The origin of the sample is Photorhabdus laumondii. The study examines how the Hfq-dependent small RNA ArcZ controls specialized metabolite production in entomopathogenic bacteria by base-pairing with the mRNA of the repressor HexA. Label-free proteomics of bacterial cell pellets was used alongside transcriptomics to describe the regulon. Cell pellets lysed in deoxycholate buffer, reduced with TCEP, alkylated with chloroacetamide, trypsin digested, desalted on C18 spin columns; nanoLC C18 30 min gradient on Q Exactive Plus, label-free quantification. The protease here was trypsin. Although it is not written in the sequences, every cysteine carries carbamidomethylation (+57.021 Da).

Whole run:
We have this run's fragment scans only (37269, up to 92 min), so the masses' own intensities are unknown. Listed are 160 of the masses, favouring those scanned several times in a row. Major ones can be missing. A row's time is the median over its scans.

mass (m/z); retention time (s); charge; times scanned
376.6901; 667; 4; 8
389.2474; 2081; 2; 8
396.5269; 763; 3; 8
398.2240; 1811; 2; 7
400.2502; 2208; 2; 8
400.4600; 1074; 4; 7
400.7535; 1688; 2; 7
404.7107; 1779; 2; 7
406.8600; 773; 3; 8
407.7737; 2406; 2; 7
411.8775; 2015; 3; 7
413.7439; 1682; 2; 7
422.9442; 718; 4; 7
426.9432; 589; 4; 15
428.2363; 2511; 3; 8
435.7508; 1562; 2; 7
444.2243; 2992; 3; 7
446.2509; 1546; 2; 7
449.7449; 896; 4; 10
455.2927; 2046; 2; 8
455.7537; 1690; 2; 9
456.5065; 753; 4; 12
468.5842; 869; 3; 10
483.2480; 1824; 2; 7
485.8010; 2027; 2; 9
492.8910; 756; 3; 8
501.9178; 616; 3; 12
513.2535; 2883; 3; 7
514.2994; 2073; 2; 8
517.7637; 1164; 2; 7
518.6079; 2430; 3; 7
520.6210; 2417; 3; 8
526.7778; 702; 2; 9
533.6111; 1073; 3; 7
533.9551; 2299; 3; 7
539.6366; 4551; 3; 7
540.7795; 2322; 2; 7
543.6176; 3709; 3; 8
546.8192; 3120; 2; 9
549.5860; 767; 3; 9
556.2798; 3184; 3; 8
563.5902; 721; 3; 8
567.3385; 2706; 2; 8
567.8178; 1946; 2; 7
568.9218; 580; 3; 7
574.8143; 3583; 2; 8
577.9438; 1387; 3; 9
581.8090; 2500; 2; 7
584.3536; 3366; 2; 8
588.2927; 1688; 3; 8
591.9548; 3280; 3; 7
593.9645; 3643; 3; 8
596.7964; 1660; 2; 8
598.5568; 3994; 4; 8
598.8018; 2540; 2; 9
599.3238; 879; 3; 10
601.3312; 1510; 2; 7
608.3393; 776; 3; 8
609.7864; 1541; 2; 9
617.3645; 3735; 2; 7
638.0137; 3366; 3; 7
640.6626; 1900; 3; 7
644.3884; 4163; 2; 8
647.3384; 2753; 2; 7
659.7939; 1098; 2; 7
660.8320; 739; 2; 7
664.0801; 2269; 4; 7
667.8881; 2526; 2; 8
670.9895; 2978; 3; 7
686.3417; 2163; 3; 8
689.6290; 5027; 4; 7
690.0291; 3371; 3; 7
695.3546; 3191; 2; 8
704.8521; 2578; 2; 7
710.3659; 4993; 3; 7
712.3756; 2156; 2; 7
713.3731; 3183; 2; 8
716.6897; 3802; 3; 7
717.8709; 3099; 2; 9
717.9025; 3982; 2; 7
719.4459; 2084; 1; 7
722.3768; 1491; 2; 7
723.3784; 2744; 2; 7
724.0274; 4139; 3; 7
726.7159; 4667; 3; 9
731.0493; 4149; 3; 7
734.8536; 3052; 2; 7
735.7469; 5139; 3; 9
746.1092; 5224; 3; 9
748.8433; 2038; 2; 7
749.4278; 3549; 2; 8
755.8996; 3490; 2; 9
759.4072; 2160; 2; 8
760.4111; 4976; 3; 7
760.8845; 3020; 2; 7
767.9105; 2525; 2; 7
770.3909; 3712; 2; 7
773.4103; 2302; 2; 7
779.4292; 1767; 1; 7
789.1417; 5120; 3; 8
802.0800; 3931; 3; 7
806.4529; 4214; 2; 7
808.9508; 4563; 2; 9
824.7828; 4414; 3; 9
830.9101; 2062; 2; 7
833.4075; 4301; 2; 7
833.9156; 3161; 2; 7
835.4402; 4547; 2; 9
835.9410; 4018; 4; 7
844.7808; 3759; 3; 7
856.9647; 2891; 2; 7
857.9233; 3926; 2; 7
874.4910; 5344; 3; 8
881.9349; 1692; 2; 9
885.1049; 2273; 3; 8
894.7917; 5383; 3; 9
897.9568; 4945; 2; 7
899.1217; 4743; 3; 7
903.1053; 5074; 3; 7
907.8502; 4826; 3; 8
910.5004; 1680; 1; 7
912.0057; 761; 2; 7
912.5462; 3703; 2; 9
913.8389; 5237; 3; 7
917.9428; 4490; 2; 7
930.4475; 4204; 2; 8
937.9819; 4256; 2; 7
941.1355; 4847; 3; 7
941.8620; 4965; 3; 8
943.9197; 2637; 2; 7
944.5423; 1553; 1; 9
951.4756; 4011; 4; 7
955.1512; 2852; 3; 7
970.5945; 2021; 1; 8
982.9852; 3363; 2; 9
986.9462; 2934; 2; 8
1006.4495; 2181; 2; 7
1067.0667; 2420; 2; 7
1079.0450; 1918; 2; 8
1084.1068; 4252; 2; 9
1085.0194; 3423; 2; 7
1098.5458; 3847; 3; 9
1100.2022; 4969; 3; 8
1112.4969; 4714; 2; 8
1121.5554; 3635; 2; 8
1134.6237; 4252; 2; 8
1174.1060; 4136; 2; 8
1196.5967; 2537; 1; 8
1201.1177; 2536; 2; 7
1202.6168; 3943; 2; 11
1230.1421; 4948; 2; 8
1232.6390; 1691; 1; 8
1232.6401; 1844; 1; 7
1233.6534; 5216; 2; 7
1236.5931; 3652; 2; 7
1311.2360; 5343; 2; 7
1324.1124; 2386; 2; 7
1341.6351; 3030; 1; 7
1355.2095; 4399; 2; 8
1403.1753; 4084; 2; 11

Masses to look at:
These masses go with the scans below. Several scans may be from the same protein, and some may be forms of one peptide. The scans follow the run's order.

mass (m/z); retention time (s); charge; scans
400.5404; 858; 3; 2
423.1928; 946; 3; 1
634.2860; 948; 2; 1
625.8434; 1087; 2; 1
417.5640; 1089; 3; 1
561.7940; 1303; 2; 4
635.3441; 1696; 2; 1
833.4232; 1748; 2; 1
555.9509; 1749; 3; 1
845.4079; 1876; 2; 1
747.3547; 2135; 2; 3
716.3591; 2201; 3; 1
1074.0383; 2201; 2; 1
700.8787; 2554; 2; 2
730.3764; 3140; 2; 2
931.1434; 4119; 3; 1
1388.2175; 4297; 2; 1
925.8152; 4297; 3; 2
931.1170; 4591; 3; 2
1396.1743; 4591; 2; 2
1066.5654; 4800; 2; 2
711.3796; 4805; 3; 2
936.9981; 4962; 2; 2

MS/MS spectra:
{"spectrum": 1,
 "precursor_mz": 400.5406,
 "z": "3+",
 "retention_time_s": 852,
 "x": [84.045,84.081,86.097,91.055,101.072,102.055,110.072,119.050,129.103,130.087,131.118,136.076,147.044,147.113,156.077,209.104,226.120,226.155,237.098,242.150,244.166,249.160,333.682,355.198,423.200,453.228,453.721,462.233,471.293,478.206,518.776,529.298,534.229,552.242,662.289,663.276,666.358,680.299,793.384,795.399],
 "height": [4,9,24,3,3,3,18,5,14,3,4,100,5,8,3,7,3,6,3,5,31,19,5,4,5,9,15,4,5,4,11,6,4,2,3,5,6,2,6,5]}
Shortlist:
1) YLQEHGVEPK [99%]
Protein: Aconitate hydratase (acnA, Q7N4B7)
Peak assignments: imm Y (136.076) | y2 (244.166) | imm L/I (86.097) | a2 (249.160) | imm H (110.072) | y8-NH3^2 (453.721) | y1-H2O (129.103) | y9^2 (518.776) | y8-H2O^2 (453.228) | imm K-NH3 (84.081) | y1 (147.113) | y5 (529.298) | y2-H2O (226.155) | y6 (666.358) | y7 (795.399) | int(EHGV) (423.200) | y6^2 (333.682) | int(LQ) (242.150) | y3-H2O (355.198) | y8^2 (462.233) | imm E-H2O (84.045) | y1-NH3 (130.087) | imm Q (101.072) | imm E (102.055)

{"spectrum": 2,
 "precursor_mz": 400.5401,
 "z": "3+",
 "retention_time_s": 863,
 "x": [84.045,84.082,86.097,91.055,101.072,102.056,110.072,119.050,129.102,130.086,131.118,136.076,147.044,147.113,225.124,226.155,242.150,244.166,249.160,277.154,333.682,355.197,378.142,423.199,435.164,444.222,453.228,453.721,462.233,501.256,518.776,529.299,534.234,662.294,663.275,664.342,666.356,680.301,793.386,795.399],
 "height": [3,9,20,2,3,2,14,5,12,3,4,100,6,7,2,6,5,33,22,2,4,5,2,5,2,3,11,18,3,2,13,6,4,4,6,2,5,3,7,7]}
The same precursor as scan 1 and at about the same time. Shared peaks include that scan's y1, y2, y5, y6, y6^2, y7, y8^2 and y9^2.
Shortlist:
1) YLQEHGVEPK [99%]
Protein: Aconitate hydratase (acnA, Q7N4B7)
Peak assignments: imm Y (136.076) | y2 (244.166) | a2 (249.160) | imm L/I (86.097) | y8-NH3^2 (453.721) | imm H (110.072) | y9^2 (518.776) | y1-H2O (129.102) | y8-H2O^2 (453.228) | imm K-NH3 (84.082) | y1 (147.113) | y7 (795.399) | y5 (529.299) | y2-H2O (226.155) | int(EHGV) (423.199) | y3-H2O (355.197) | y6 (666.356) | int(LQ) (242.150) | y6^2 (333.682) | y8^2 (462.233) | imm E-H2O (84.045) | imm Q (101.072) | y1-NH3 (130.086) | b2 (277.154) | imm E (102.056)

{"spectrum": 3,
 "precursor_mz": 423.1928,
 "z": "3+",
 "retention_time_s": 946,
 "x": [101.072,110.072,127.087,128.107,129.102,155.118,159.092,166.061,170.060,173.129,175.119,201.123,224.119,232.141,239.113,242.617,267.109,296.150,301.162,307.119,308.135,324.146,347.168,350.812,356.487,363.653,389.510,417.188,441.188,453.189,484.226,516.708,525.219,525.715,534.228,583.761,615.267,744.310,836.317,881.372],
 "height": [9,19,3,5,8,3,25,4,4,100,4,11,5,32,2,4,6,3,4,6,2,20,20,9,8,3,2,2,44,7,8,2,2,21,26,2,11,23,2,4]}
Shortlist:
1) TVWHEMHN[Deamidated]GR [99%]
Protein: Aconitate hydratase (acnA, Q7N4B7)
Peak assignments: a2 (173.129) | y7^2 (441.188) | y2 (232.141) | y8^2 (534.228) | imm W (159.092) | y6 (744.310) | y8-NH3^2 (525.715) | int(WH) (324.146) | y3 (347.168) | imm H (110.072) | b2 (201.123) | y5 (615.267) | y4 (484.226) | y8^3 (356.487) | int(WHE) (453.189) | int(HE) (267.109) | y1 (175.119) | y7 (881.372) | y4^2 (242.617) | y6-H2O^2 (363.653) | int(WH-CO) (296.150) | y9^3 (389.510) | y9^2 (583.761) | int(HE-CO) (239.113) | p-H2O^3 (417.188) | y5^2 (308.135) | y8-H2O^2 (525.219)

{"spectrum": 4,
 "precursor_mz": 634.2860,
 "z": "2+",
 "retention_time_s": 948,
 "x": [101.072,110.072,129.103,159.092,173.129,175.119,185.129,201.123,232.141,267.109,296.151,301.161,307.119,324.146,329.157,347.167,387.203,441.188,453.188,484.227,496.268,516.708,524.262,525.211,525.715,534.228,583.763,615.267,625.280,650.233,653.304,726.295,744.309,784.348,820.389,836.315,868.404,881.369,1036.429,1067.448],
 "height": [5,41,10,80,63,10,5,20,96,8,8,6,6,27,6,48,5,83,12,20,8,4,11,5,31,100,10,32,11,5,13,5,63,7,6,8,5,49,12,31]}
Same neutral mass as scan 3, at another charge and at about the same time. Shared peaks include that scan's y3, y4, y5, y6, y7, y7^2, y8^2 and y9^2.
Shortlist:
1) TVWHEMHN[Deamidated]GR [99%]
Protein: Aconitate hydratase (acnA, Q7N4B7)
Peak assignments: y8^2 (534.228) | y2 (232.141) | y7^2 (441.188) | imm W (159.092) | y6 (744.309) | a2 (173.129) | y7 (881.369) | y3 (347.167) | imm H (110.072) | y5 (615.267) | y8-NH3^2 (525.715) | y8 (1067.448) | int(WH) (324.146) | y4 (484.227) | b2 (201.123) | b5 (653.304) | int(WHE) (453.188) | b8 (1036.429) | p-H2O^2 (625.280) | b4 (524.262) | y1 (175.119) | y9^2 (583.763) | int(WH-CO) (296.151) | a4 (496.268) | int(HE) (267.109) | b6 (784.348) | y3-H2O (329.157) | y6-H2O (726.295) | b3 (387.203)

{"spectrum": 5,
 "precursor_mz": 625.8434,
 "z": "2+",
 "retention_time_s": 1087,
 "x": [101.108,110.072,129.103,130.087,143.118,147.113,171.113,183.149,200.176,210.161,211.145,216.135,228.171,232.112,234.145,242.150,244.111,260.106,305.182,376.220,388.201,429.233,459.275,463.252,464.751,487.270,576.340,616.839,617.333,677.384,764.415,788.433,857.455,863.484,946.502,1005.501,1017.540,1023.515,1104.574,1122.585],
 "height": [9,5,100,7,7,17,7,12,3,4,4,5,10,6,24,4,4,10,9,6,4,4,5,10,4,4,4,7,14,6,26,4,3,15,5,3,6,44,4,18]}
Shortlist:
1) KVCVSTLSAASK [99%]
Protein: Aconitate hydratase (acnA, Q7N4B7)
Peak assignments: y1-H2O (129.103) | y10 (1023.515) | y8 (764.415) | y2 (234.145) | y11 (1122.585) | y1 (147.113) | y9 (863.484) | p-NH3^2 (617.333) | y5 (463.252) | b2 (228.171) | int(VC) (260.106) | y3 (305.182) | a1 (101.108) | p-H2O^2 (616.839) | y1-NH3 (130.087) | y7 (677.384) | int(VC-CO) (232.112) | b10 (1017.540) | y4 (376.220) | a4 (459.275) | b9 (946.502) | y2-H2O (216.135) | y6 (576.340) | b3 (388.201) | b2-H2O (210.161) | b4 (487.270) | b9-H2O^2 (464.751) | b11 (1104.574) | b8-H2O^2 (429.233) | b7 (788.433) | b2-NH3 (211.145) | b8-H2O (857.455) | a2 (200.176) | y10-H2O (1005.501)

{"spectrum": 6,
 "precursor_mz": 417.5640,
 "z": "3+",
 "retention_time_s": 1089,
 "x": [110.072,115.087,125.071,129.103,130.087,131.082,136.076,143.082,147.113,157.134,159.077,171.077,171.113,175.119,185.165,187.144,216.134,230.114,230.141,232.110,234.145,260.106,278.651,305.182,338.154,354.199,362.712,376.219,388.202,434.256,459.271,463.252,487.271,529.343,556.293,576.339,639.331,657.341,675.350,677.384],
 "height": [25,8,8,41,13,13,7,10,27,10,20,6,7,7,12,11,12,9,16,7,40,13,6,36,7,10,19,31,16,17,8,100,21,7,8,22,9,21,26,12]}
The same neutral mass as scan 5, at another charge and at about the same time. Shared peaks include scan 5's b4, y1, y2, y3, y4, y5, y6 and y7.
Shortlist:
1) KVCVSTLSAASK [99%]
Protein: Aconitate hydratase (acnA, Q7N4B7)
Peak assignments: y5 (463.252) | y1-H2O (129.103) | y2 (234.145) | y3 (305.182) | y4 (376.219) | y1 (147.113) | b6 (675.350) | y6 (576.339) | b6-H2O (657.341) | b4 (487.271) | int(SA) (159.077) | b3 (388.202) | int(VC) (260.106) | y1-NH3 (130.087) | int(SA-CO) (131.082) | y2-H2O (216.134) | y7 (677.384) | int(AA) (143.082) | int(SAA) (230.114) | b5-H2O (556.293) | a4 (459.271) | int(AA-CO) (115.087) | int(VC-CO) (232.110) | b5-H2O^2 (278.651)

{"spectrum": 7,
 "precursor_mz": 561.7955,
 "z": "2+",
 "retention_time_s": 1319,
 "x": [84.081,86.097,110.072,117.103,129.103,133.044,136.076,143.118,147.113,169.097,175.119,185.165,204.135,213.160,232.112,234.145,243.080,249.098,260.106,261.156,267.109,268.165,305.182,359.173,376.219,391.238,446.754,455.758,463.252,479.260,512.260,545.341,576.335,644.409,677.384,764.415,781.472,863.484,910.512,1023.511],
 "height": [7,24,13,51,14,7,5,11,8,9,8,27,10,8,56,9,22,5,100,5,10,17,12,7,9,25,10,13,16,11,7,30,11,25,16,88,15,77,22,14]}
Compared with scan 6, the neutral mass is about 128.09 Da lighter. Recurring here: that scan's y1, y2, y3, y4, y5, y6 and y7. Moved by the same mass: scan 6's b3 to 260.106 (b2 here), b4 to 359.173 (b3 here).
Shortlist:
1) VCVSTLSAASK [99%]
Protein: Aconitate hydratase (acnA, Q7N4B7)
Peak assignments: b2 (260.106) | y8 (764.415) | y9 (863.484) | a2 (232.112) | imm L/I (86.097) | y5 (463.252) | y7 (677.384) | y1-H2O (129.103) | y10 (1023.511) | y3 (305.182) | y6 (576.335) | y4 (376.219) | y2 (234.145) | y1 (147.113) | imm K-NH3 (84.081) | imm C(cam) (133.044) | b3 (359.173) | y10^2 (512.260)
Apparently also in the isolation window: VIEHVTVAVR/2 at m/z 561.84, with y1 (175.119) | b2 (213.160) | b4 (479.260) | y5 (545.341) | y6 (644.409) | y7 (781.472) | y8 (910.512)

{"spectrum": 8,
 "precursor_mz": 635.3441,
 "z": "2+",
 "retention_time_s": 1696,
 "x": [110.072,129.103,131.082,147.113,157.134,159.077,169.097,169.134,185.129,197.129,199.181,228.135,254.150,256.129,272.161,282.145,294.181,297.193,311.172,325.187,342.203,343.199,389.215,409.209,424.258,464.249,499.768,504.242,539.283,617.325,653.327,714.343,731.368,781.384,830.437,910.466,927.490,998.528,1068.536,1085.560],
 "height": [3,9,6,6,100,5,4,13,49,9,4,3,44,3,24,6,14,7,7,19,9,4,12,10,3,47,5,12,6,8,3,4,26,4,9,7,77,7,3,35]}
Shortlist:
1) AISAPVNLDNQK [99%]
Protein: Aconitate hydratase (acnA, Q7N4B7)
Peak assignments: a2 (157.134) | y8 (927.490) | b2 (185.129) | y8^2 (464.249) | b3-H2O (254.150) | y10 (1085.560) | y6 (731.368) | b3 (272.161) | b4-H2O (325.187) | int(PV-CO) (169.134) | y3 (389.215) | y4 (504.242) | y7 (830.437) | y1-H2O (129.103) | int(PV) (197.129) | y5 (617.325) | y8-NH3 (910.466) | y9 (998.528) | int(PVN) (311.172) | int(SA-CO) (131.082) | y1 (147.113) | int(PVNLD) (539.283) | y9^2 (499.768) | int(SA) (159.077) | int(AP) (169.097) | y6-NH3 (714.343) | b4 (343.199) | y10-NH3 (1068.536) | int(NL) (228.135) | int(PVNL) (424.258) | int(SAP) (256.129) | int(PVNLDN) (653.327)

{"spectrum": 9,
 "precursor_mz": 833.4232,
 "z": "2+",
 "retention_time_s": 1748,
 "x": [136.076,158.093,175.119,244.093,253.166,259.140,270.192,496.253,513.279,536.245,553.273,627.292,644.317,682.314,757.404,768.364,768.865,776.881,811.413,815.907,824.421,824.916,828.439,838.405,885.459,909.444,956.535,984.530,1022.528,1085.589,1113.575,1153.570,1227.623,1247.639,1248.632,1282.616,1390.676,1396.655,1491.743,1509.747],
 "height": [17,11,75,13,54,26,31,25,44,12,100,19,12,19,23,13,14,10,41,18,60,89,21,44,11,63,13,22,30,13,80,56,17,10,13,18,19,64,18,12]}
Shortlist:
1) IRNEMIAGVEGGYTR [99%]
Protein: Aconitate hydratase (acnA, Q7N4B7)
Peak assignments: y5 (553.273) | p-NH3^2 (824.916) | b10 (1113.575) | y1 (175.119) | y13 (1396.655) | y9 (909.444) | p-H2O^2 (824.421) | y11 (1153.570) | b2-NH3 (253.166) | b4 (513.279) | y8 (838.405) | b7-NH3 (811.413) | b2 (270.192) | y10 (1022.528) | y2-NH3 (259.140) | y4 (496.253) | b6 (757.404) | b9 (984.530) | b7 (828.439) | b5-NH3 (627.292) | b13 (1390.676) | y6 (682.314) | y12 (1282.616) | imm Y (136.076) | b12 (1227.623) | y14-NH3^2+i (768.865) | y14-NH3^2 (768.364) | a9 (956.535) | a10 (1085.589) | int(NE) (244.093) | y5-NH3 (536.245) | b5 (644.317) | b8 (885.459) | y1-NH3 (158.093) | y14^2 (776.881)

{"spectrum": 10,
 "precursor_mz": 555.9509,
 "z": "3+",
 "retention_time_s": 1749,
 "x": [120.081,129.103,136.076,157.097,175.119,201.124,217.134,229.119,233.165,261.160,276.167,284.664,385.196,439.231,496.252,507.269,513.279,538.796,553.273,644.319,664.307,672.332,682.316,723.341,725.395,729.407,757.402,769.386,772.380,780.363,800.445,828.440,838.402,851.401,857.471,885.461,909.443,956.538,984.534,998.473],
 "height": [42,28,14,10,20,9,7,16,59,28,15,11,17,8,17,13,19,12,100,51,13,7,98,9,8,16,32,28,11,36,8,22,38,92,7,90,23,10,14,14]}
Same neutral mass as scan 9, in a different charge state and at about the same time. The peaks in common include scan 9's b8, b9, y1, y4, y5, y6, y8 and y9.
Shortlist:
1) IRNEMIAGVEGGYTR [99%]
Protein: Aconitate hydratase (acnA, Q7N4B7)
Peak assignments: y5 (553.273) | y6 (682.316) | b8 (885.461) | b5 (644.319) | y8 (838.402) | b6 (757.402) | int(GV-CO) (129.103) | y9 (909.443) | b7 (828.440) | y1 (175.119) | b4 (513.279) | y4 (496.252) | a6 (729.407) | int(VE) (229.119) | y2 (276.167) | b9 (984.534) | imm Y (136.076) | y6-H2O (664.307) | a9 (956.538) | int(GV) (157.097) | int(VE-CO) (201.124) | a7 (800.445) | y3 (439.231) | a8 (857.471)
Apparently also in the isolation window: LFAGSEGFQR/2 at m/z 556.28, with b2 (261.160) | y4 (507.269) | y6 (723.341) | y7 (780.363) | y8 (851.401) | y9 (998.473)

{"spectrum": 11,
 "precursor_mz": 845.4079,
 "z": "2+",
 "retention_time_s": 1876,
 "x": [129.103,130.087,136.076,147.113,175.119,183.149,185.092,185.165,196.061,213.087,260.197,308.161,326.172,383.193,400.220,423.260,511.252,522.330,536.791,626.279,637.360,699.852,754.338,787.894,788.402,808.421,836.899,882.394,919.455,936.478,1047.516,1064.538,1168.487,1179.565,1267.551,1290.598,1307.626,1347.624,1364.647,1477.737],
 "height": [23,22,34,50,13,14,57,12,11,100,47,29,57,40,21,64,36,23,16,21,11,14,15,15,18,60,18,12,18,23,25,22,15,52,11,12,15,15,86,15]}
Shortlist:
1) DPLGQDQQGNDVYLK [99%]
Protein: Aconitate hydratase (acnA, Q7N4B7)
Peak assignments: b2 (213.087) | y12 (1364.647) | y3 (423.260) | y7 (808.421) | b3 (326.172) | a2 (185.092) | y10 (1179.565) | y1 (147.113) | y2 (260.197) | b4 (383.193) | b5 (511.252) | imm Y (136.076) | b3-H2O (308.161) | y9-NH3 (1047.516) | y1-H2O (129.103) | y4 (522.330) | y8 (936.478) | y9 (1064.538) | y1-NH3 (130.087) | b6 (626.279) | p-NH3^2 (836.899) | y8-NH3 (919.455) | y14^2+i (788.402) | b7 (754.338) | y12-NH3 (1347.624) | y11 (1307.626) | y13 (1477.737) | b11 (1168.487) | y14^2 (787.894) | b8 (882.394) | y11-NH3 (1290.598) | y5 (637.360) | b12 (1267.551)

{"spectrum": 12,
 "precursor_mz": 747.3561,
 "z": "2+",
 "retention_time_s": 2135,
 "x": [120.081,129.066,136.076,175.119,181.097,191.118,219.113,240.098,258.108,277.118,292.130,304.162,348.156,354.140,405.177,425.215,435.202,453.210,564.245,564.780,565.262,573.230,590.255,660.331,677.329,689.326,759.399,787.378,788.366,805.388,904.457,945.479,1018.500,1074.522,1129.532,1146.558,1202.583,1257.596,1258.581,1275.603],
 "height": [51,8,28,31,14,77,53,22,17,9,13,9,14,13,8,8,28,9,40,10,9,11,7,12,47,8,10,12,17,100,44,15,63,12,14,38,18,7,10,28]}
Shortlist:
1) AFEQNVQLEMER [99%]
Protein: Aconitate hydratase (acnA, Q7N4B7)
Peak assignments: y6 (805.388) | a2 (191.118) | y8 (1018.500) | b2 (219.113) | imm F (120.081) | y5 (677.329) | y7 (904.457) | y4 (564.245) | y9 (1146.558) | y1 (175.119) | y10 (1275.603) | y3 (435.202) | int(EQ-H2O) (240.098) | y6-NH3 (788.366) | int(EQ) (258.108) | b3 (348.156) | y9-NH3 (1129.532) | y6-H2O (787.378) | b5-NH3 (573.230) | y10-NH3 (1258.581) | y9-H2O^2 (564.780) | y2 (304.162) | int(FE) (277.118) | b6 (689.326) | int(FEQ) (405.177) | y10-H2O (1257.596) | b5 (590.255)
Apparently also in the isolation window: YQQEWVEIQDR/2 at m/z 747.35, with b2 (292.130) | y5 (660.331) | y6 (759.399) | y7 (945.479) | y8 (1074.522) | y9 (1202.583)

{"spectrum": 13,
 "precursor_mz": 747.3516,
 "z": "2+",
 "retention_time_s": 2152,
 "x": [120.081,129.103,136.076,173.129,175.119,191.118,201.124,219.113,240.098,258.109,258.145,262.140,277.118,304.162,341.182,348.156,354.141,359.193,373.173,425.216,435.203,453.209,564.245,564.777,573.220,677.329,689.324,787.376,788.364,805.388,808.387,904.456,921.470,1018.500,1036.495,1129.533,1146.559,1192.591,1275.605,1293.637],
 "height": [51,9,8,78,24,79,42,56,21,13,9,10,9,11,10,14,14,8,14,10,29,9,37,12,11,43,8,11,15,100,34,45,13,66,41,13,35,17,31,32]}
Same precursor as scan 12 and at about the same time. Shared peaks include scan 12's y3, y4, y5, y6, y7, y8, y9 and y10.
Shortlist:
1) AFEQNVQLEMER [90%]
Protein: Aconitate hydratase (acnA, Q7N4B7)
Peak assignments: y6 (805.388) | a2 (191.118) | y8 (1018.500) | b2 (219.113) | imm F (120.081) | y7 (904.456) | y5 (677.329) | y4 (564.245) | y9 (1146.559) | y10 (1275.605) | y3 (435.203) | y1 (175.119) | int(EQ-H2O) (240.098) | y6-NH3 (788.364) | b3 (348.156) | int(EQ) (258.109) | y9-NH3 (1129.533) | y9-H2O^2 (564.777) | y2 (304.162) | y6-H2O (787.376) | int(FE) (277.118) | b6 (689.324)

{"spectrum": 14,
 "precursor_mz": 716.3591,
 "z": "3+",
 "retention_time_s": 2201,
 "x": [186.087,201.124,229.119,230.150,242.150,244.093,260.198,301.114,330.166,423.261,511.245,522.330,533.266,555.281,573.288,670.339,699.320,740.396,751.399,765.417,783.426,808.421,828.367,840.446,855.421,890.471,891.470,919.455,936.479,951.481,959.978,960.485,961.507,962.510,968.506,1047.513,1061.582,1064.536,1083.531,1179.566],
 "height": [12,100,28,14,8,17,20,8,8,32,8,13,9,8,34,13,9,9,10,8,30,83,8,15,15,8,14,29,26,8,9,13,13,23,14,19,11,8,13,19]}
Against scan 11, this peptide measures about 457.25 Da heavier. Shared peaks include scan 11's y2, y3, y4, y7, y8, y9 and y10. Shifted by that mass: scan 11's b2 to 670.339 (b6 here), b3 to 783.426 (b7 here), b4 to 840.446 (b8 here), b5 to 968.506 (b9 here), b6 to 1083.531 (b10 here).
Shortlist:
1) DLTKDPLGQDQQGNDVYLK [99%]
Protein: Aconitate hydratase (acnA, Q7N4B7)
Peak assignments: a2 (201.124) | y7 (808.421) | b5 (573.288) | y3 (423.261) | b7 (783.426) | y8-NH3 (919.455) | b2 (229.119) | y8 (936.479) | y2 (260.198) | y10 (1179.566) | y9-NH3 (1047.513) | int(QD) (244.093) | b8 (840.446) | int(TK) (230.150) | b9 (968.506) | y4 (522.330) | b10 (1083.531) | y17^2+i (960.485) | b6 (670.339) | int(GQ) (186.087) | y6 (751.399) | y17^2 (959.978) | b10-H2O^2 (533.266) | int(PLGQD) (511.245) | b3 (330.166) | int(GQD) (301.114) | y9 (1064.536) | b5-H2O (555.281) | b9-NH3 (951.481) | b7-H2O (765.417)

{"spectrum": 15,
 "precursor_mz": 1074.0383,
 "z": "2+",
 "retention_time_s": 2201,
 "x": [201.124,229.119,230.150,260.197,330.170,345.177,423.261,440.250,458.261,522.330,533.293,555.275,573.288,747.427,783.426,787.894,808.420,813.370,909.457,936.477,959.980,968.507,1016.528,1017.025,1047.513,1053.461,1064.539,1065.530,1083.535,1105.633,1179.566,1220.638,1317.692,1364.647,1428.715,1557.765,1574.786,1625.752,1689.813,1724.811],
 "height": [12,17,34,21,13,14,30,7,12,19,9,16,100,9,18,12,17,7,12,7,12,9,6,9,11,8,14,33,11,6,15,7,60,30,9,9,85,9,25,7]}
The same neutral mass as scan 14, at another charge and at about the same time. Recurring here: scan 14's y2, y3, y4, y7, y8, y9, y10 and y17^2.
Shortlist:
1) DLTKDPLGQDQQGNDVYLK [99%]
Protein: Aconitate hydratase (acnA, Q7N4B7)
Peak assignments: b5 (573.288) | y14 (1574.786) | int(TK) (230.150) | p-NH3^2 (1065.530) | y12 (1364.647) | y3 (423.261) | y15 (1689.813) | y2 (260.197) | y4 (522.330) | b7 (783.426) | b2 (229.119) | y7 (808.420) | b5-H2O (555.275) | y10 (1179.566) | int(TKD) (345.177) | y9 (1064.539) | b3 (330.170) | a2 (201.124) | y16^2 (909.457) | y17^2 (959.980) | b4 (458.261) | y14^2 (787.894) | b10 (1083.535) | y9-NH3 (1047.513) | y14-NH3 (1557.765) | b9 (968.507) | y18^2+i (1017.025) | b15 (1625.752) | b4-H2O (440.250) | b15^2 (813.370) | b16 (1724.811) | y8 (936.477) | y18^2 (1016.528)
Apparently also in the isolation window: MISNQEQPDSGTITLGETVK/2 at m/z 1074.53, with y5 (533.293) | y7 (747.427) | y12 (1220.638) | y13 (1317.692)

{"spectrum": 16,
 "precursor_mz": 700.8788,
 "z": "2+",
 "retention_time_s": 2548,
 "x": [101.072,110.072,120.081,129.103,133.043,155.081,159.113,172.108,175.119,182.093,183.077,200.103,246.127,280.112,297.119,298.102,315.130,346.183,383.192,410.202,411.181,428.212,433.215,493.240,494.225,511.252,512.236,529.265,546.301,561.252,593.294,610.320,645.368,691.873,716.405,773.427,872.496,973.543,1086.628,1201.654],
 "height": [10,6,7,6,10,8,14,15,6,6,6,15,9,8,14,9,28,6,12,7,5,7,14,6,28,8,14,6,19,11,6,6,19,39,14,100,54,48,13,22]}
Shortlist:
1) QADLTVGAVLSGNR [99%]
Protein: Aconitate hydratase (acnA, Q7N4B7)
Peak assignments: y8 (773.427) | y9 (872.496) | y10 (973.543) | p-H2O^2 (691.873) | b3 (315.130) | y12 (1201.654) | y5 (546.301) | y6 (645.368) | b2 (200.103) | a2 (172.108) | b3-H2O (297.119) | y4 (433.215) | b5-NH3 (512.236) | y7 (716.405) | y11 (1086.628) | a1 (101.072) | b3-NH3 (298.102) | b5-H2O (511.252) | b4-H2O (410.202) | b4 (428.212) | b2-NH3 (183.077) | b2-H2O (182.093) | b6-H2O (610.320) | y1 (175.119) | b5 (529.265) | y3 (346.183)

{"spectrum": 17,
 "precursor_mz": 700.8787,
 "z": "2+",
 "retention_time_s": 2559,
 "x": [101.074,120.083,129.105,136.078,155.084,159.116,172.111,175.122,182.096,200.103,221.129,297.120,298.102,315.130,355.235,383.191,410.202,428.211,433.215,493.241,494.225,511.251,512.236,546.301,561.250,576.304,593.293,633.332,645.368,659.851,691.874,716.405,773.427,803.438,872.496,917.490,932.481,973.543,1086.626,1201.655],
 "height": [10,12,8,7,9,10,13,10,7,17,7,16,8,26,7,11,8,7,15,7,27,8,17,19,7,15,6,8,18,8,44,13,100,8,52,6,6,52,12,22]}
The same precursor as scan 16 and at about the same time. Shared peaks include scan 16's y5, y6, y7, y8, y9, y10, y11 and y12.
Shortlist:
1) QADLTVGAVLSGNR [99%]
Protein: Aconitate hydratase (acnA, Q7N4B7)
Peak assignments: y8 (773.427) | y10 (973.543) | y9 (872.496) | p-H2O^2 (691.874) | b3 (315.130) | y12 (1201.655) | y5 (546.301) | y6 (645.368) | b2 (200.103) | b5-NH3 (512.236) | b3-H2O (297.120) | y4 (433.215) | y7 (716.405) | a2 (172.111) | y11 (1086.626) | imm Q (101.074) | b3-NH3 (298.102) | b5-H2O (511.251) | b4-H2O (410.202) | b4 (428.211)
Apparently also in the isolation window: IIQLEGIAGTSAAR/2 at m/z 700.40, with y1 (175.122) | b3 (355.235) | y7 (633.332) | y9 (803.438) | y10 (932.481)

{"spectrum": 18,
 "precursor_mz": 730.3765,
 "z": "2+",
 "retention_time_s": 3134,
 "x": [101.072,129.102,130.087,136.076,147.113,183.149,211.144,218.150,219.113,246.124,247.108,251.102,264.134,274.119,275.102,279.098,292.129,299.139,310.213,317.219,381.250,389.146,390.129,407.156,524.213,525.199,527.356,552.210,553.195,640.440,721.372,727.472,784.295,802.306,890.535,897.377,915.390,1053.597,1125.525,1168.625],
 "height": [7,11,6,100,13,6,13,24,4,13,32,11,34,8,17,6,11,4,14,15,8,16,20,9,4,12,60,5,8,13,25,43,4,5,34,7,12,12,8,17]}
Shortlist:
1) QYDYYSLPLVAK [99%]
Protein: Aconitate hydratase (acnA, Q7N4B7)
Peak assignments: imm Y (136.076) | y5 (527.356) | y7 (727.472) | a2 (264.134) | y8 (890.535) | p-H2O^2 (721.372) | y2 (218.150) | b3-NH3 (390.129) | y10 (1168.625) | b2-NH3 (275.102) | b3-H2O (389.146) | y3 (317.219) | int(PLV) (310.213) | int(LP) (211.144) | y1 (147.113) | y6 (640.440) | b7-H2O (915.390) | y9 (1053.597) | int(YS) (251.102) | b2 (292.129) | y1-H2O (129.102) | b3 (407.156) | b9-H2O (1125.525) | int(PLVA) (381.250) | b4-NH3 (553.195) | b2-H2O (274.119) | a1 (101.072) | y1-NH3 (130.087) | int(YD) (279.098) | int(LP-CO) (183.149) | b4-H2O (552.210) | b6-H2O (802.306)

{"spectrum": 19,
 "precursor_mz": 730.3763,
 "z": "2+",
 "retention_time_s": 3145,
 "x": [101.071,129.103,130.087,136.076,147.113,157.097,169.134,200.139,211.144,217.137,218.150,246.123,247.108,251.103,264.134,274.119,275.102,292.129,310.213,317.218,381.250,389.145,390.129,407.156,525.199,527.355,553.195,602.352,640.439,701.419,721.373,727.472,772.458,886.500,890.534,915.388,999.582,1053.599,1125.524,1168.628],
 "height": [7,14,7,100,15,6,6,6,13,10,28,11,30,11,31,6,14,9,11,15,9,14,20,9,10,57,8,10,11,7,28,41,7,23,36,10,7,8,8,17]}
Same precursor as scan 18 and at about the same time. Shared peaks include that scan's y2, y3, y5, y6, y7, y8, y9 and y10.
Shortlist:
1) QYDYYSLPLVAK [99%]
Protein: Aconitate hydratase (acnA, Q7N4B7)
Peak assignments: imm Y (136.076) | y5 (527.355) | y7 (727.472) | y8 (890.534) | a2 (264.134) | p-H2O^2 (721.373) | y2 (218.150) | b3-NH3 (390.129) | y10 (1168.628) | y1 (147.113) | y3 (317.218) | b3-H2O (389.145) | y1-H2O (129.103) | b2-NH3 (275.102) | int(LP) (211.144) | int(PLV) (310.213) | y6 (640.439) | int(YS) (251.103) | b7-H2O (915.388) | int(PLVA) (381.250) | b2 (292.129) | b3 (407.156) | y9 (1053.599) | b9-H2O (1125.524) | b4-NH3 (553.195) | a1 (101.071) | y1-NH3 (130.087) | y2-H2O (200.139) | b2-H2O (274.119)

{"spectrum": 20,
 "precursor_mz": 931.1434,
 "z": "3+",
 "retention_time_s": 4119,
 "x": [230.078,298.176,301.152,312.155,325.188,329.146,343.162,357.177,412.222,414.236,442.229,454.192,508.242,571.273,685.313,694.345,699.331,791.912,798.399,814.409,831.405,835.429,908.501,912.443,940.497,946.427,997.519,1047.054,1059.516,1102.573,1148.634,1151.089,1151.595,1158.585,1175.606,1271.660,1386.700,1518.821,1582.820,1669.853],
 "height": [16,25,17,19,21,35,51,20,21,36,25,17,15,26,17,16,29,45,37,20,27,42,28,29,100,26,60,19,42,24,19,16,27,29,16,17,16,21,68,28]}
Shortlist:
1) LGGDVEQVNPLSPVDLVIDHSVM[Oxidation]VDK [99%]
Protein: Aconitate hydratase (acnA, Q7N4B7) (or a close relative)
Peak assignments: y17^2 (940.497) | y14 (1582.820) | y18^2 (997.519) | b4 (343.162) | y14^2 (791.912) | y9 (1059.516) | y15^2 (835.429) | b8 (798.399) | a5 (414.236) | int(GGDV) (329.146) | b7 (699.331) | y10 (1158.585) | b9 (912.443) | y15 (1669.853) | y17-CH4SO^2 (908.501) | y7 (831.405) | y8 (946.427) | b6 (571.273) | int(PLS) (298.176) | b5 (442.229) | y20-NH3^2 (1102.573) | int(NPL) (325.188) | int(NPLS) (412.222) | y14-CH4SO (1518.821) | int(VEQ) (357.177) | int(PVD) (312.155) | y19^2 (1047.054) | y11 (1271.660) | y21^2 (1175.606) | y6 (694.345) | y12 (1386.700) | int(GGD) (230.078) | y4 (508.242)

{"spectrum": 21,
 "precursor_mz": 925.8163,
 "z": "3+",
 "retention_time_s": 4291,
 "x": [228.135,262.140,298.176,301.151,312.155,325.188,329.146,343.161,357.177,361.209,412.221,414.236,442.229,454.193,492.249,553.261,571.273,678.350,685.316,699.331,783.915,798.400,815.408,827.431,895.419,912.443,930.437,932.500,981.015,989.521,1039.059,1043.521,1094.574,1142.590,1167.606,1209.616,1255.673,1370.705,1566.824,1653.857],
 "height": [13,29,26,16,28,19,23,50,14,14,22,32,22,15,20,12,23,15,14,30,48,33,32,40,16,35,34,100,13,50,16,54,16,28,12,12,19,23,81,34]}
Relative to scan 20, the neutral mass is about 15.98 Da lighter. Recurring here: that scan's b4, b5, b6, b7, b8 and b9. Moved by the same mass: that scan's y4 to 492.249, y6 to 678.350, y7 to 815.408, y8 to 930.437, y9 to 1043.521.
Shortlist:
1) LGGDVEQVNPLSPVDLVIDHSVMVDK [99%]
Protein: Aconitate hydratase (acnA, Q7N4B7) (or a close relative)
Peak assignments: y17^2 (932.500) | y14 (1566.824) | y9 (1043.521) | b4 (343.161) | y18^2 (989.521) | y14^2 (783.915) | y15^2 (827.431) | b9 (912.443) | y15 (1653.857) | y8 (930.437) | b8 (798.400) | a5 (414.236) | y7 (815.408) | b7 (699.331) | y2 (262.140) | int(PVD) (312.155) | y10 (1142.590) | int(PLS) (298.176) | b6 (571.273) | int(GGDV) (329.146) | y12 (1370.705) | int(NPLS) (412.221) | b5 (442.229) | y4 (492.249) | int(NPL) (325.188) | y11 (1255.673) | y19^2 (1039.059) | b9-NH3 (895.419) | y20-NH3^2 (1094.574) | y6 (678.350) | int(VEQ) (357.177) | y3 (361.209) | b3 (228.135) | y18-NH3^2 (981.015) | b6-H2O (553.261) | b12 (1209.616) | y21^2 (1167.606)

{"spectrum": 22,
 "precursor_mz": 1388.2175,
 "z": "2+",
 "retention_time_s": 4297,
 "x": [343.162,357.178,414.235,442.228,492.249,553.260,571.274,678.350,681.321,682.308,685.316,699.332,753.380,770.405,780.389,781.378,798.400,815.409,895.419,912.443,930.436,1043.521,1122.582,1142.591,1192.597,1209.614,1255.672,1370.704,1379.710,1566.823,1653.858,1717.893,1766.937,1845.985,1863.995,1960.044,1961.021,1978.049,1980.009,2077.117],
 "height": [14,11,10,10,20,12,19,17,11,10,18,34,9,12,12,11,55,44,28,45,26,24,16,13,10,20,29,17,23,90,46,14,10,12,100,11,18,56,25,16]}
The same neutral mass as scan 21, at another charge and at about the same time. Shared peaks include scan 21's y7, y8, y9, y10, y11, y12, y14 and y15.
Shortlist:
1) LGGDVEQVNPLSPVDLVIDHSVMVDK [99%]
Protein: Aconitate hydratase (acnA, Q7N4B7) (or a close relative)
Peak assignments: y17 (1863.995) | y14 (1566.823) | y18 (1978.049) | b8 (798.400) | y15 (1653.858) | b9 (912.443) | y7 (815.409) | b7 (699.332) | y11 (1255.672) | b9-NH3 (895.419) | y8 (930.436) | y9 (1043.521) | p-NH3^2 (1379.710) | b12 (1209.614) | y4 (492.249) | b6 (571.274) | b19 (1961.021) | y6 (678.350) | y12 (1370.704) | y19 (2077.117) | b11 (1122.582) | b4 (343.162) | y10 (1142.591) | a8 (770.405) | b18 (1845.985) | b6-H2O (553.260) | b8-H2O (780.389) | int(VEQ) (357.178) | b7-H2O (681.321) | b8-NH3 (781.378) | b5 (442.228) | a5 (414.235) | y16 (1766.937) | b7-NH3 (682.308) | b12-NH3 (1192.597)

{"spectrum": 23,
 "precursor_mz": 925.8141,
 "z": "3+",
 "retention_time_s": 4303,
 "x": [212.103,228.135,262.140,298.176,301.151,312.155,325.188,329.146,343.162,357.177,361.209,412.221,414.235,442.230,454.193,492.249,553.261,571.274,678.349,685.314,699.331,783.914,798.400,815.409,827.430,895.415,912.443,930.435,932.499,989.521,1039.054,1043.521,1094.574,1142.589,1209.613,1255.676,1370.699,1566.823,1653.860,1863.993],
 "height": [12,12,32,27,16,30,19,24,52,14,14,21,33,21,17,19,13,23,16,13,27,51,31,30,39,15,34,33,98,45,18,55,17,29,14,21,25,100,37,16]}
The same neutral mass as scan 22, at another charge and at about the same time. Recurring here: that scan's y8, y9, y10, y11, y12, y14, y15 and y17.
Shortlist:
1) LGGDVEQVNPLSPVDLVIDHSVMVDK [99%]
Protein: Aconitate hydratase (acnA, Q7N4B7) (or a close relative)
Peak assignments: y14 (1566.823) | y17^2 (932.499) | y9 (1043.521) | b4 (343.162) | y14^2 (783.914) | y18^2 (989.521) | y15^2 (827.430) | y15 (1653.860) | b9 (912.443) | y8 (930.435) | a5 (414.235) | y2 (262.140) | b8 (798.400) | y7 (815.409) | int(PVD) (312.155) | y10 (1142.589) | b7 (699.331) | int(PLS) (298.176) | y12 (1370.699) | int(GGDV) (329.146) | b6 (571.274) | b5 (442.230) | y11 (1255.676) | int(NPLS) (412.221) | y4 (492.249) | int(NPL) (325.188) | y19^2 (1039.054) | y20-NH3^2 (1094.574) | y17 (1863.993) | y6 (678.349) | b9-NH3 (895.415) | y3 (361.209) | int(VEQ) (357.177) | b12 (1209.613) | b6-H2O (553.261) | b3 (228.135) | int(NP) (212.103)

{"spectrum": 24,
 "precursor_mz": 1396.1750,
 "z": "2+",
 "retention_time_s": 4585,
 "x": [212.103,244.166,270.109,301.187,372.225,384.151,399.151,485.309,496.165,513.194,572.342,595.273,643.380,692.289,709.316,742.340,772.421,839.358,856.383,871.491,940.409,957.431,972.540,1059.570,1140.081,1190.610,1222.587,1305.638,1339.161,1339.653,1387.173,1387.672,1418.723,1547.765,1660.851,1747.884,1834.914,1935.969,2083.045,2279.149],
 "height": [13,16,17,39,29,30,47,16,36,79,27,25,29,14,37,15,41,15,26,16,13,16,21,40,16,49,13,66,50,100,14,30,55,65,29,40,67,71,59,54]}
Shortlist:
1) NPGDEPVFTSSLELDMSTVEASLAGPK [99%]
Protein: Aconitate hydratase (acnA, Q7N4B7)
Peak assignments: y26^2+i (1339.653) | b5 (513.194) | y19 (1935.969) | y18 (1834.914) | y13 (1305.638) | y15 (1547.765) | y20 (2083.045) | y14 (1418.723) | y22 (2279.149) | y26^2 (1339.161) | y12 (1190.610) | int(PGDE) (399.151) | y8 (772.421) | y17 (1747.884) | y11 (1059.570) | y3 (301.187) | b7 (709.316) | b5-NH3 (496.165) | p-NH3^2 (1387.672) | b4 (384.151) | y7 (643.380) | y16 (1660.851) | y4 (372.225) | y6 (572.342) | b8 (856.383) | int(PGDEPV) (595.273) | y10 (972.540) | int(PGD) (270.109) | b9 (957.431) | y9 (871.491) | y22^2 (1140.081) | y5 (485.309) | y2 (244.166) | b8-NH3 (839.358) | b7-NH3 (692.289) | p-H2O^2 (1387.173) | b2 (212.103) | b9-NH3 (940.409)

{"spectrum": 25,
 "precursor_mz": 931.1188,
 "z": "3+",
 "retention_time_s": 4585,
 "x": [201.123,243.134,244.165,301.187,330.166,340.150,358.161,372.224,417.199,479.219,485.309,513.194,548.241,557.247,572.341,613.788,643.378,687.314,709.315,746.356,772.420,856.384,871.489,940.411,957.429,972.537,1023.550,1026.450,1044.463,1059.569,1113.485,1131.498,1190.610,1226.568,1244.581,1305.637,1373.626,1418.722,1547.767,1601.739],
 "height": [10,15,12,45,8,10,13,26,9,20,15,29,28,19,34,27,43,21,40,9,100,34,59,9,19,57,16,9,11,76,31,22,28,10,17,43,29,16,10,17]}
Same neutral mass as scan 24, at another charge and at about the same time. The peaks in common include that scan's y8, y9, y10, y11, y12, y13, y14 and y15.
Shortlist:
1) NPGDEPVFTSSLELDMSTVEASLAGPK [60%]
2) PNGDEPVFTSSLELDMSTVEASLAGPK [35%]
Two adjacent residues could be the other way round.
Protein: Aconitate hydratase (acnA, Q7N4B7), if the peptide is right
Peak assignments for the leading candidate: y8 (772.420) | y11 (1059.569) | y9 (871.489) | y10 (972.537) | y3 (301.187) | y13 (1305.637) | y7 (643.378) | b7 (709.315) | y6 (572.341) | b8 (856.384) | b11-H2O (1113.485) | b13 (1373.626) | b5 (513.194) | y12 (1190.610) | y4 (372.224) | b11 (1131.498) | b9 (957.429) | b12 (1244.581) | b15 (1601.739) | y14 (1418.722) | y5 (485.309) | int(LE) (243.134) | int(ELD) (358.161) | y2 (244.165) | b10 (1044.463) | int(ELD-H2O) (340.150) | y15 (1547.767) | int(SL) (201.123) | b12-H2O (1226.568) | int(SSLE) (417.199) | b9-NH3 (940.411) | b10-H2O (1026.450) | int(SLE) (330.166)

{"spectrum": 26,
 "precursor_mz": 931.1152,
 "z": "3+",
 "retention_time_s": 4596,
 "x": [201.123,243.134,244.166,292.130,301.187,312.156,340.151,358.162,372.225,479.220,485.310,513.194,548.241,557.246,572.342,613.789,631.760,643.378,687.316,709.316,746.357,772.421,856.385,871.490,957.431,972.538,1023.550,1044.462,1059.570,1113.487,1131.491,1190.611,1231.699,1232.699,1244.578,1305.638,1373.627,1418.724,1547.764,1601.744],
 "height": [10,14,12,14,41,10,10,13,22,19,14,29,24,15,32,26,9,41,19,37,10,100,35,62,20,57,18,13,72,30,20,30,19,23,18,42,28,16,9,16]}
The same neutral mass as scan 24, in a different charge state and at about the same time. Recurring here: scan 24's y8, y9, y10, y11, y12, y13, y14 and y15.
Shortlist:
1) NPGDEPVFTSSLELDMSTVEASLAGPK [65%]
2) PNGDEPVFTSSLELDMSTVEASLAGPK [35%]
Two adjacent residues could be the other way round.
Protein: Aconitate hydratase (acnA, Q7N4B7), if the peptide is right
Peak assignments for the leading candidate: y8 (772.421) | y11 (1059.570) | y9 (871.490) | y10 (972.538) | y13 (1305.638) | y7 (643.378) | y3 (301.187) | b7 (709.316) | b8 (856.385) | y6 (572.342) | y12 (1190.611) | b11-H2O (1113.487) | b5 (513.194) | b13 (1373.627) | y4 (372.225) | b11 (1131.491) | b9 (957.431) | b12 (1244.578) | y14 (1418.724) | b15 (1601.744) | int(LE) (243.134) | y5 (485.310) | b10 (1044.462) | int(ELD) (358.162) | y2 (244.166) | int(ELD-H2O) (340.151) | int(SL) (201.123) | y15 (1547.764)

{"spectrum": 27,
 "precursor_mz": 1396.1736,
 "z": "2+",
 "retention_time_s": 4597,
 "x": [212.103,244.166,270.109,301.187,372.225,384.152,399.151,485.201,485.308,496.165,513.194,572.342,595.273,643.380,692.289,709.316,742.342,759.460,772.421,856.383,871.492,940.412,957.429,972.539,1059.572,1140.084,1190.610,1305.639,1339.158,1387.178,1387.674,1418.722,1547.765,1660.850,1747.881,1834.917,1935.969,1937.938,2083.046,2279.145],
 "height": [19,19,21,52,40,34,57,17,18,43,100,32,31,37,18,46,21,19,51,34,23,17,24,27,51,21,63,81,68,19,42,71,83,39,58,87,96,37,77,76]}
Same precursor as scan 24 and at about the same time. The peaks in common include that scan's y16, y17, y18, y19, y20, y22, y22^2 and y26^2.
Shortlist:
1) NPGDEPVFTSSLELDMSTVEASLAGPK [99%]
Protein: Aconitate hydratase (acnA, Q7N4B7)
Peak assignments: b5 (513.194) | y19 (1935.969) | y18 (1834.917) | y15 (1547.765) | y13 (1305.639) | y20 (2083.046) | y22 (2279.145) | y14 (1418.722) | y26^2 (1339.158) | y12 (1190.610) | y17 (1747.881) | int(PGDE) (399.151) | y3 (301.187) | y8 (772.421) | y11 (1059.572) | b7 (709.316) | b5-NH3 (496.165) | p-H2O^2+i (1387.674) | y4 (372.225) | y16 (1660.850) | y7 (643.380) | b4 (384.152) | b8 (856.383) | y6 (572.342) | int(PGDEPV) (595.273) | y10 (972.539) | b9 (957.429) | y9 (871.492) | y22^2 (1140.084) | int(PGD) (270.109) | p-H2O^2 (1387.178) | y2 (244.166) | b2 (212.103) | y5 (485.308) | b7-NH3 (692.289) | b9-NH3 (940.412) | a5 (485.201)

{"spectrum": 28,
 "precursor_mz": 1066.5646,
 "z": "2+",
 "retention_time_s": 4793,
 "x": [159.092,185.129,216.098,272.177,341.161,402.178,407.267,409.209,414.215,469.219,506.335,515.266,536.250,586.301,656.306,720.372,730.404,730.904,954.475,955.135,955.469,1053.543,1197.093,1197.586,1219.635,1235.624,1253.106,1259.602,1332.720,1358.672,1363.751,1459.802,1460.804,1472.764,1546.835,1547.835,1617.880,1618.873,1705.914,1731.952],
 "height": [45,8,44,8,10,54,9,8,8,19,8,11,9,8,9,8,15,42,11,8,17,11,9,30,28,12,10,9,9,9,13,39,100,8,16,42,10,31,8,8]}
Shortlist:
1) TNWLASPPLVVAYALSGNMK [90%]
Protein: Aconitate hydratase (acnA, Q7N4B7)
Peak assignments: b3 (402.178) | imm W (159.092) | b2 (216.098) | y14 (1459.802) | y15 (1546.835) | y14^2 (730.404) | y9 (954.475) | b4 (515.266) | y10 (1053.543) | y16 (1617.880) | b6-NH3 (656.306) | y5 (536.250) | int(PPLV) (407.267) | int(PPLVV) (506.335) | y7 (720.372) | b5 (586.301) | int(NWL) (414.215)

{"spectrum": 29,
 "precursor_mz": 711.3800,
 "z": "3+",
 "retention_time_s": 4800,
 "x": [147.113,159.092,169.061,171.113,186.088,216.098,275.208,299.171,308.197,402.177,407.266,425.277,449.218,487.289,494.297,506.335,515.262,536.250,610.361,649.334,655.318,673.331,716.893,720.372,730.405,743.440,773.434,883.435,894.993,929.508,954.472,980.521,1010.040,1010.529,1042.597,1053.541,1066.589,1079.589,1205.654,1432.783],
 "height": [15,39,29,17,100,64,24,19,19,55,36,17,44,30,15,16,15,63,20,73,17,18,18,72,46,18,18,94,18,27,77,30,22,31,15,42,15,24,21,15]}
The same neutral mass as scan 28, at another charge and at about the same time. Recurring here: that scan's b2, b3, b4, y5, y7, y9, y10 and y14^2.
Shortlist:
1) TNWLASPPLVVAYALSGNMK [99%]
Protein: Aconitate hydratase (acnA, Q7N4B7)
Peak assignments: y8 (883.435) | y9 (954.472) | y6 (649.334) | y7 (720.372) | b2 (216.098) | y5 (536.250) | b3 (402.177) | y14^2 (730.405) | y4 (449.218) | y10 (1053.541) | imm W (159.092) | int(PPLV) (407.266) | b9 (980.521) | b10 (1079.589) | int(PPL) (308.197) | b6 (673.331) | int(VA) (171.113) | b6-H2O (655.318) | int(PPLVV) (506.335) | y1 (147.113) | b4 (515.262)

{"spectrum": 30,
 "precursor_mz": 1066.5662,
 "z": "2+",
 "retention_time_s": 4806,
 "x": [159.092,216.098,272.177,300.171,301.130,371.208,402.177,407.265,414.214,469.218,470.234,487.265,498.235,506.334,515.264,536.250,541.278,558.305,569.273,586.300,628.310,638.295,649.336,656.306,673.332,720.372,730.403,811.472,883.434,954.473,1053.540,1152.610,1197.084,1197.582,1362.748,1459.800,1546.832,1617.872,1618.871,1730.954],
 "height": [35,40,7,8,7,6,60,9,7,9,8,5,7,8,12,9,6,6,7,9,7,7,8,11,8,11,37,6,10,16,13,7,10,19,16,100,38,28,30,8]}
The same neutral mass as scan 29, in a different charge state and at about the same time. Shared peaks include that scan's b6, y5, y6, y7, y8, y9, y10 and y14^2.
Shortlist:
1) TNWLASPPLVVAYALSGNMK [99%]
Protein: Aconitate hydratase (acnA, Q7N4B7)
Peak assignments: y14 (1459.800) | b3 (402.177) | b2 (216.098) | y15 (1546.832) | y14^2 (730.403) | imm W (159.092) | y16+i (1618.871) | y16 (1617.872) | y13 (1362.748) | y9 (954.473) | y10 (1053.540) | b4 (515.264) | b6-NH3 (656.306) | y7 (720.372) | y8 (883.434) | y5 (536.250) | b5 (586.300) | int(PPLV) (407.265) | b6 (673.332) | y17 (1730.954) | int(WL) (300.171) | int(PPLVV) (506.334) | y6 (649.336) | y11 (1152.610) | b5-NH3 (569.273) | int(NWL) (414.214) | int(WL-CO) (272.177) | int(NW) (301.130) | b4-NH3 (498.235) | int(WLA) (371.208) | a5 (558.305) | a4 (487.265)

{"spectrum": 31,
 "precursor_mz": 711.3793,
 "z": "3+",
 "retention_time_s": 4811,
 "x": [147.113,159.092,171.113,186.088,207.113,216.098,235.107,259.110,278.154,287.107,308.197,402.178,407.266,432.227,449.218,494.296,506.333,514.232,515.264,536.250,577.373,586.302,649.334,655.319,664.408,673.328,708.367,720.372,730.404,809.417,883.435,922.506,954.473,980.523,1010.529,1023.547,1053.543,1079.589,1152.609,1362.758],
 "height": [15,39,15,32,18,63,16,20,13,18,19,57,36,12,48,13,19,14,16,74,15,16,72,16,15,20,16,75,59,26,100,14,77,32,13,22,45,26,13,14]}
The same neutral mass as scan 28, at another charge and at about the same time. The peaks in common include that scan's b3, b4, b5, y5, y7, y9, y10 and y14^2.
Shortlist:
1) TNWLASPPLVVAYALSGNMK [99%]
Protein: Aconitate hydratase (acnA, Q7N4B7)
Peak assignments: y8 (883.435) | y9 (954.473) | y7 (720.372) | y5 (536.250) | y6 (649.334) | b2 (216.098) | y14^2 (730.404) | b3 (402.178) | y4 (449.218) | y10 (1053.543) | imm W (159.092) | int(PPLV) (407.266) | b9 (980.523) | b10 (1079.589) | b6 (673.328) | int(PPLVV) (506.333) | int(PPL) (308.197) | int(AY-CO) (207.113) | b6-H2O (655.319) | int(AY) (235.107) | b4 (515.264) | b5 (586.302) | int(PPLVVA) (577.373) | y1 (147.113) | int(VA) (171.113) | y13 (1362.758) | y11 (1152.609) | y2 (278.154)

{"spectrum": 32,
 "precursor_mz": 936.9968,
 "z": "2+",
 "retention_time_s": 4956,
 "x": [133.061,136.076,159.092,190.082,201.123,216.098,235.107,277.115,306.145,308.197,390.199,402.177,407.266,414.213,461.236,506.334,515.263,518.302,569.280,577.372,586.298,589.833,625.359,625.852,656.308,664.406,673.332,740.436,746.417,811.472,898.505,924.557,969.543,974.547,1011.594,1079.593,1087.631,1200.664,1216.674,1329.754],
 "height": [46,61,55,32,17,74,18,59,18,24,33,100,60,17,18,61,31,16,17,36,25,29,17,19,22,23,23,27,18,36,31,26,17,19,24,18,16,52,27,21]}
Against scan 28, the neutral mass is about 259.14 Da lighter. Recurring here: scan 28's b2, b3, b4 and b5. Shifted by that mass: scan 28's y5 to 277.115 (y3 here), y7 to 461.236 (y5 here), y14 to 1200.664 (y12 here).
Shortlist:
1) TNWLASPPLVVAYALSGN [99%]
Protein: Aconitate hydratase (acnA, Q7N4B7)
Peak assignments: b3 (402.177) | b2 (216.098) | int(PPLVV) (506.334) | imm Y (136.076) | int(PPLV) (407.266) | y3 (277.115) | imm W (159.092) | y12 (1200.664) | y1 (133.061) | int(PPLVVA) (577.372) | y4 (390.199) | y2 (190.082) | b4 (515.263) | b5 (586.298) | int(PPL) (308.197) | b6 (673.332) | b6-NH3 (656.308) | b10 (1079.593) | int(AY) (235.107) | y5 (461.236) | int(AYA) (306.145) | int(LS) (201.123) | int(NWL) (414.213)

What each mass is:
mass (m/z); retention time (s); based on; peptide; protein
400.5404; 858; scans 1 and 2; YLQEHGVEPK; acnA
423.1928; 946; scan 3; TVWHEMHN[Deamidated]GR; acnA
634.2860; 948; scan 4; TVWHEMHN[Deamidated]GR; acnA
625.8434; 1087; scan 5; KVCVSTLSAASK; acnA
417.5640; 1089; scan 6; KVCVSTLSAASK; acnA
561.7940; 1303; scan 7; VCVSTLSAASK; acnA
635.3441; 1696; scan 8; AISAPVNLDNQK; acnA
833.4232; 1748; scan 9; IRNEMIAGVEGGYTR; acnA
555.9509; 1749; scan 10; IRNEMIAGVEGGYTR; acnA
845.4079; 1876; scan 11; DPLGQDQQGNDVYLK; acnA
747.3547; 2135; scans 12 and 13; AFEQNVQLEMER; acnA
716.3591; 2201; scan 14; DLTKDPLGQDQQGNDVYLK; acnA
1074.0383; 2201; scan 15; DLTKDPLGQDQQGNDVYLK; acnA
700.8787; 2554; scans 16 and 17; QADLTVGAVLSGNR; acnA
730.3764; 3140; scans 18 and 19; QYDYYSLPLVAK; acnA
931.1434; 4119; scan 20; LGGDVEQVNPLSPVDLVIDHSVM[Oxidation]VDK; acnA (or a close relative)
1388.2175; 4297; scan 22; LGGDVEQVNPLSPVDLVIDHSVMVDK; acnA (or a close relative)
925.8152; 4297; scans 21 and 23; LGGDVEQVNPLSPVDLVIDHSVMVDK; acnA (or a close relative)
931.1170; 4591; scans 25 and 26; NPGDEPVFTSSLELDMSTVEASLAGPK (uncertain); acnA, if the peptide is right
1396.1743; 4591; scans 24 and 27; NPGDEPVFTSSLELDMSTVEASLAGPK; acnA
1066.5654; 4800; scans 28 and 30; TNWLASPPLVVAYALSGNMK; acnA
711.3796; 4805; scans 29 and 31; TNWLASPPLVVAYALSGNMK; acnA
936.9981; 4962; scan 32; TNWLASPPLVVAYALSGN; acnA

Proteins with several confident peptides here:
- Scans 1, 2, 3, 4, 5, 6, 7, 8, 9, 10, 11, 12, 13, 14, 15, 16, 17, 18, 19, 20, 21, 22, 23, 24, 27, 28, 29, 30, 31 and 32: 15 peptides of Aconitate hydratase (acnA, Q7N4B7). These scans cover residues 7-30, 110-135, 141-152, 191-200, 352-378, 408-419, 521-534, 546-565, 567-585, 692-701 and 726-740 of its 891 residues. 1 of the peptides could also come from a close relative. Scans 25 and 26 may belong here too.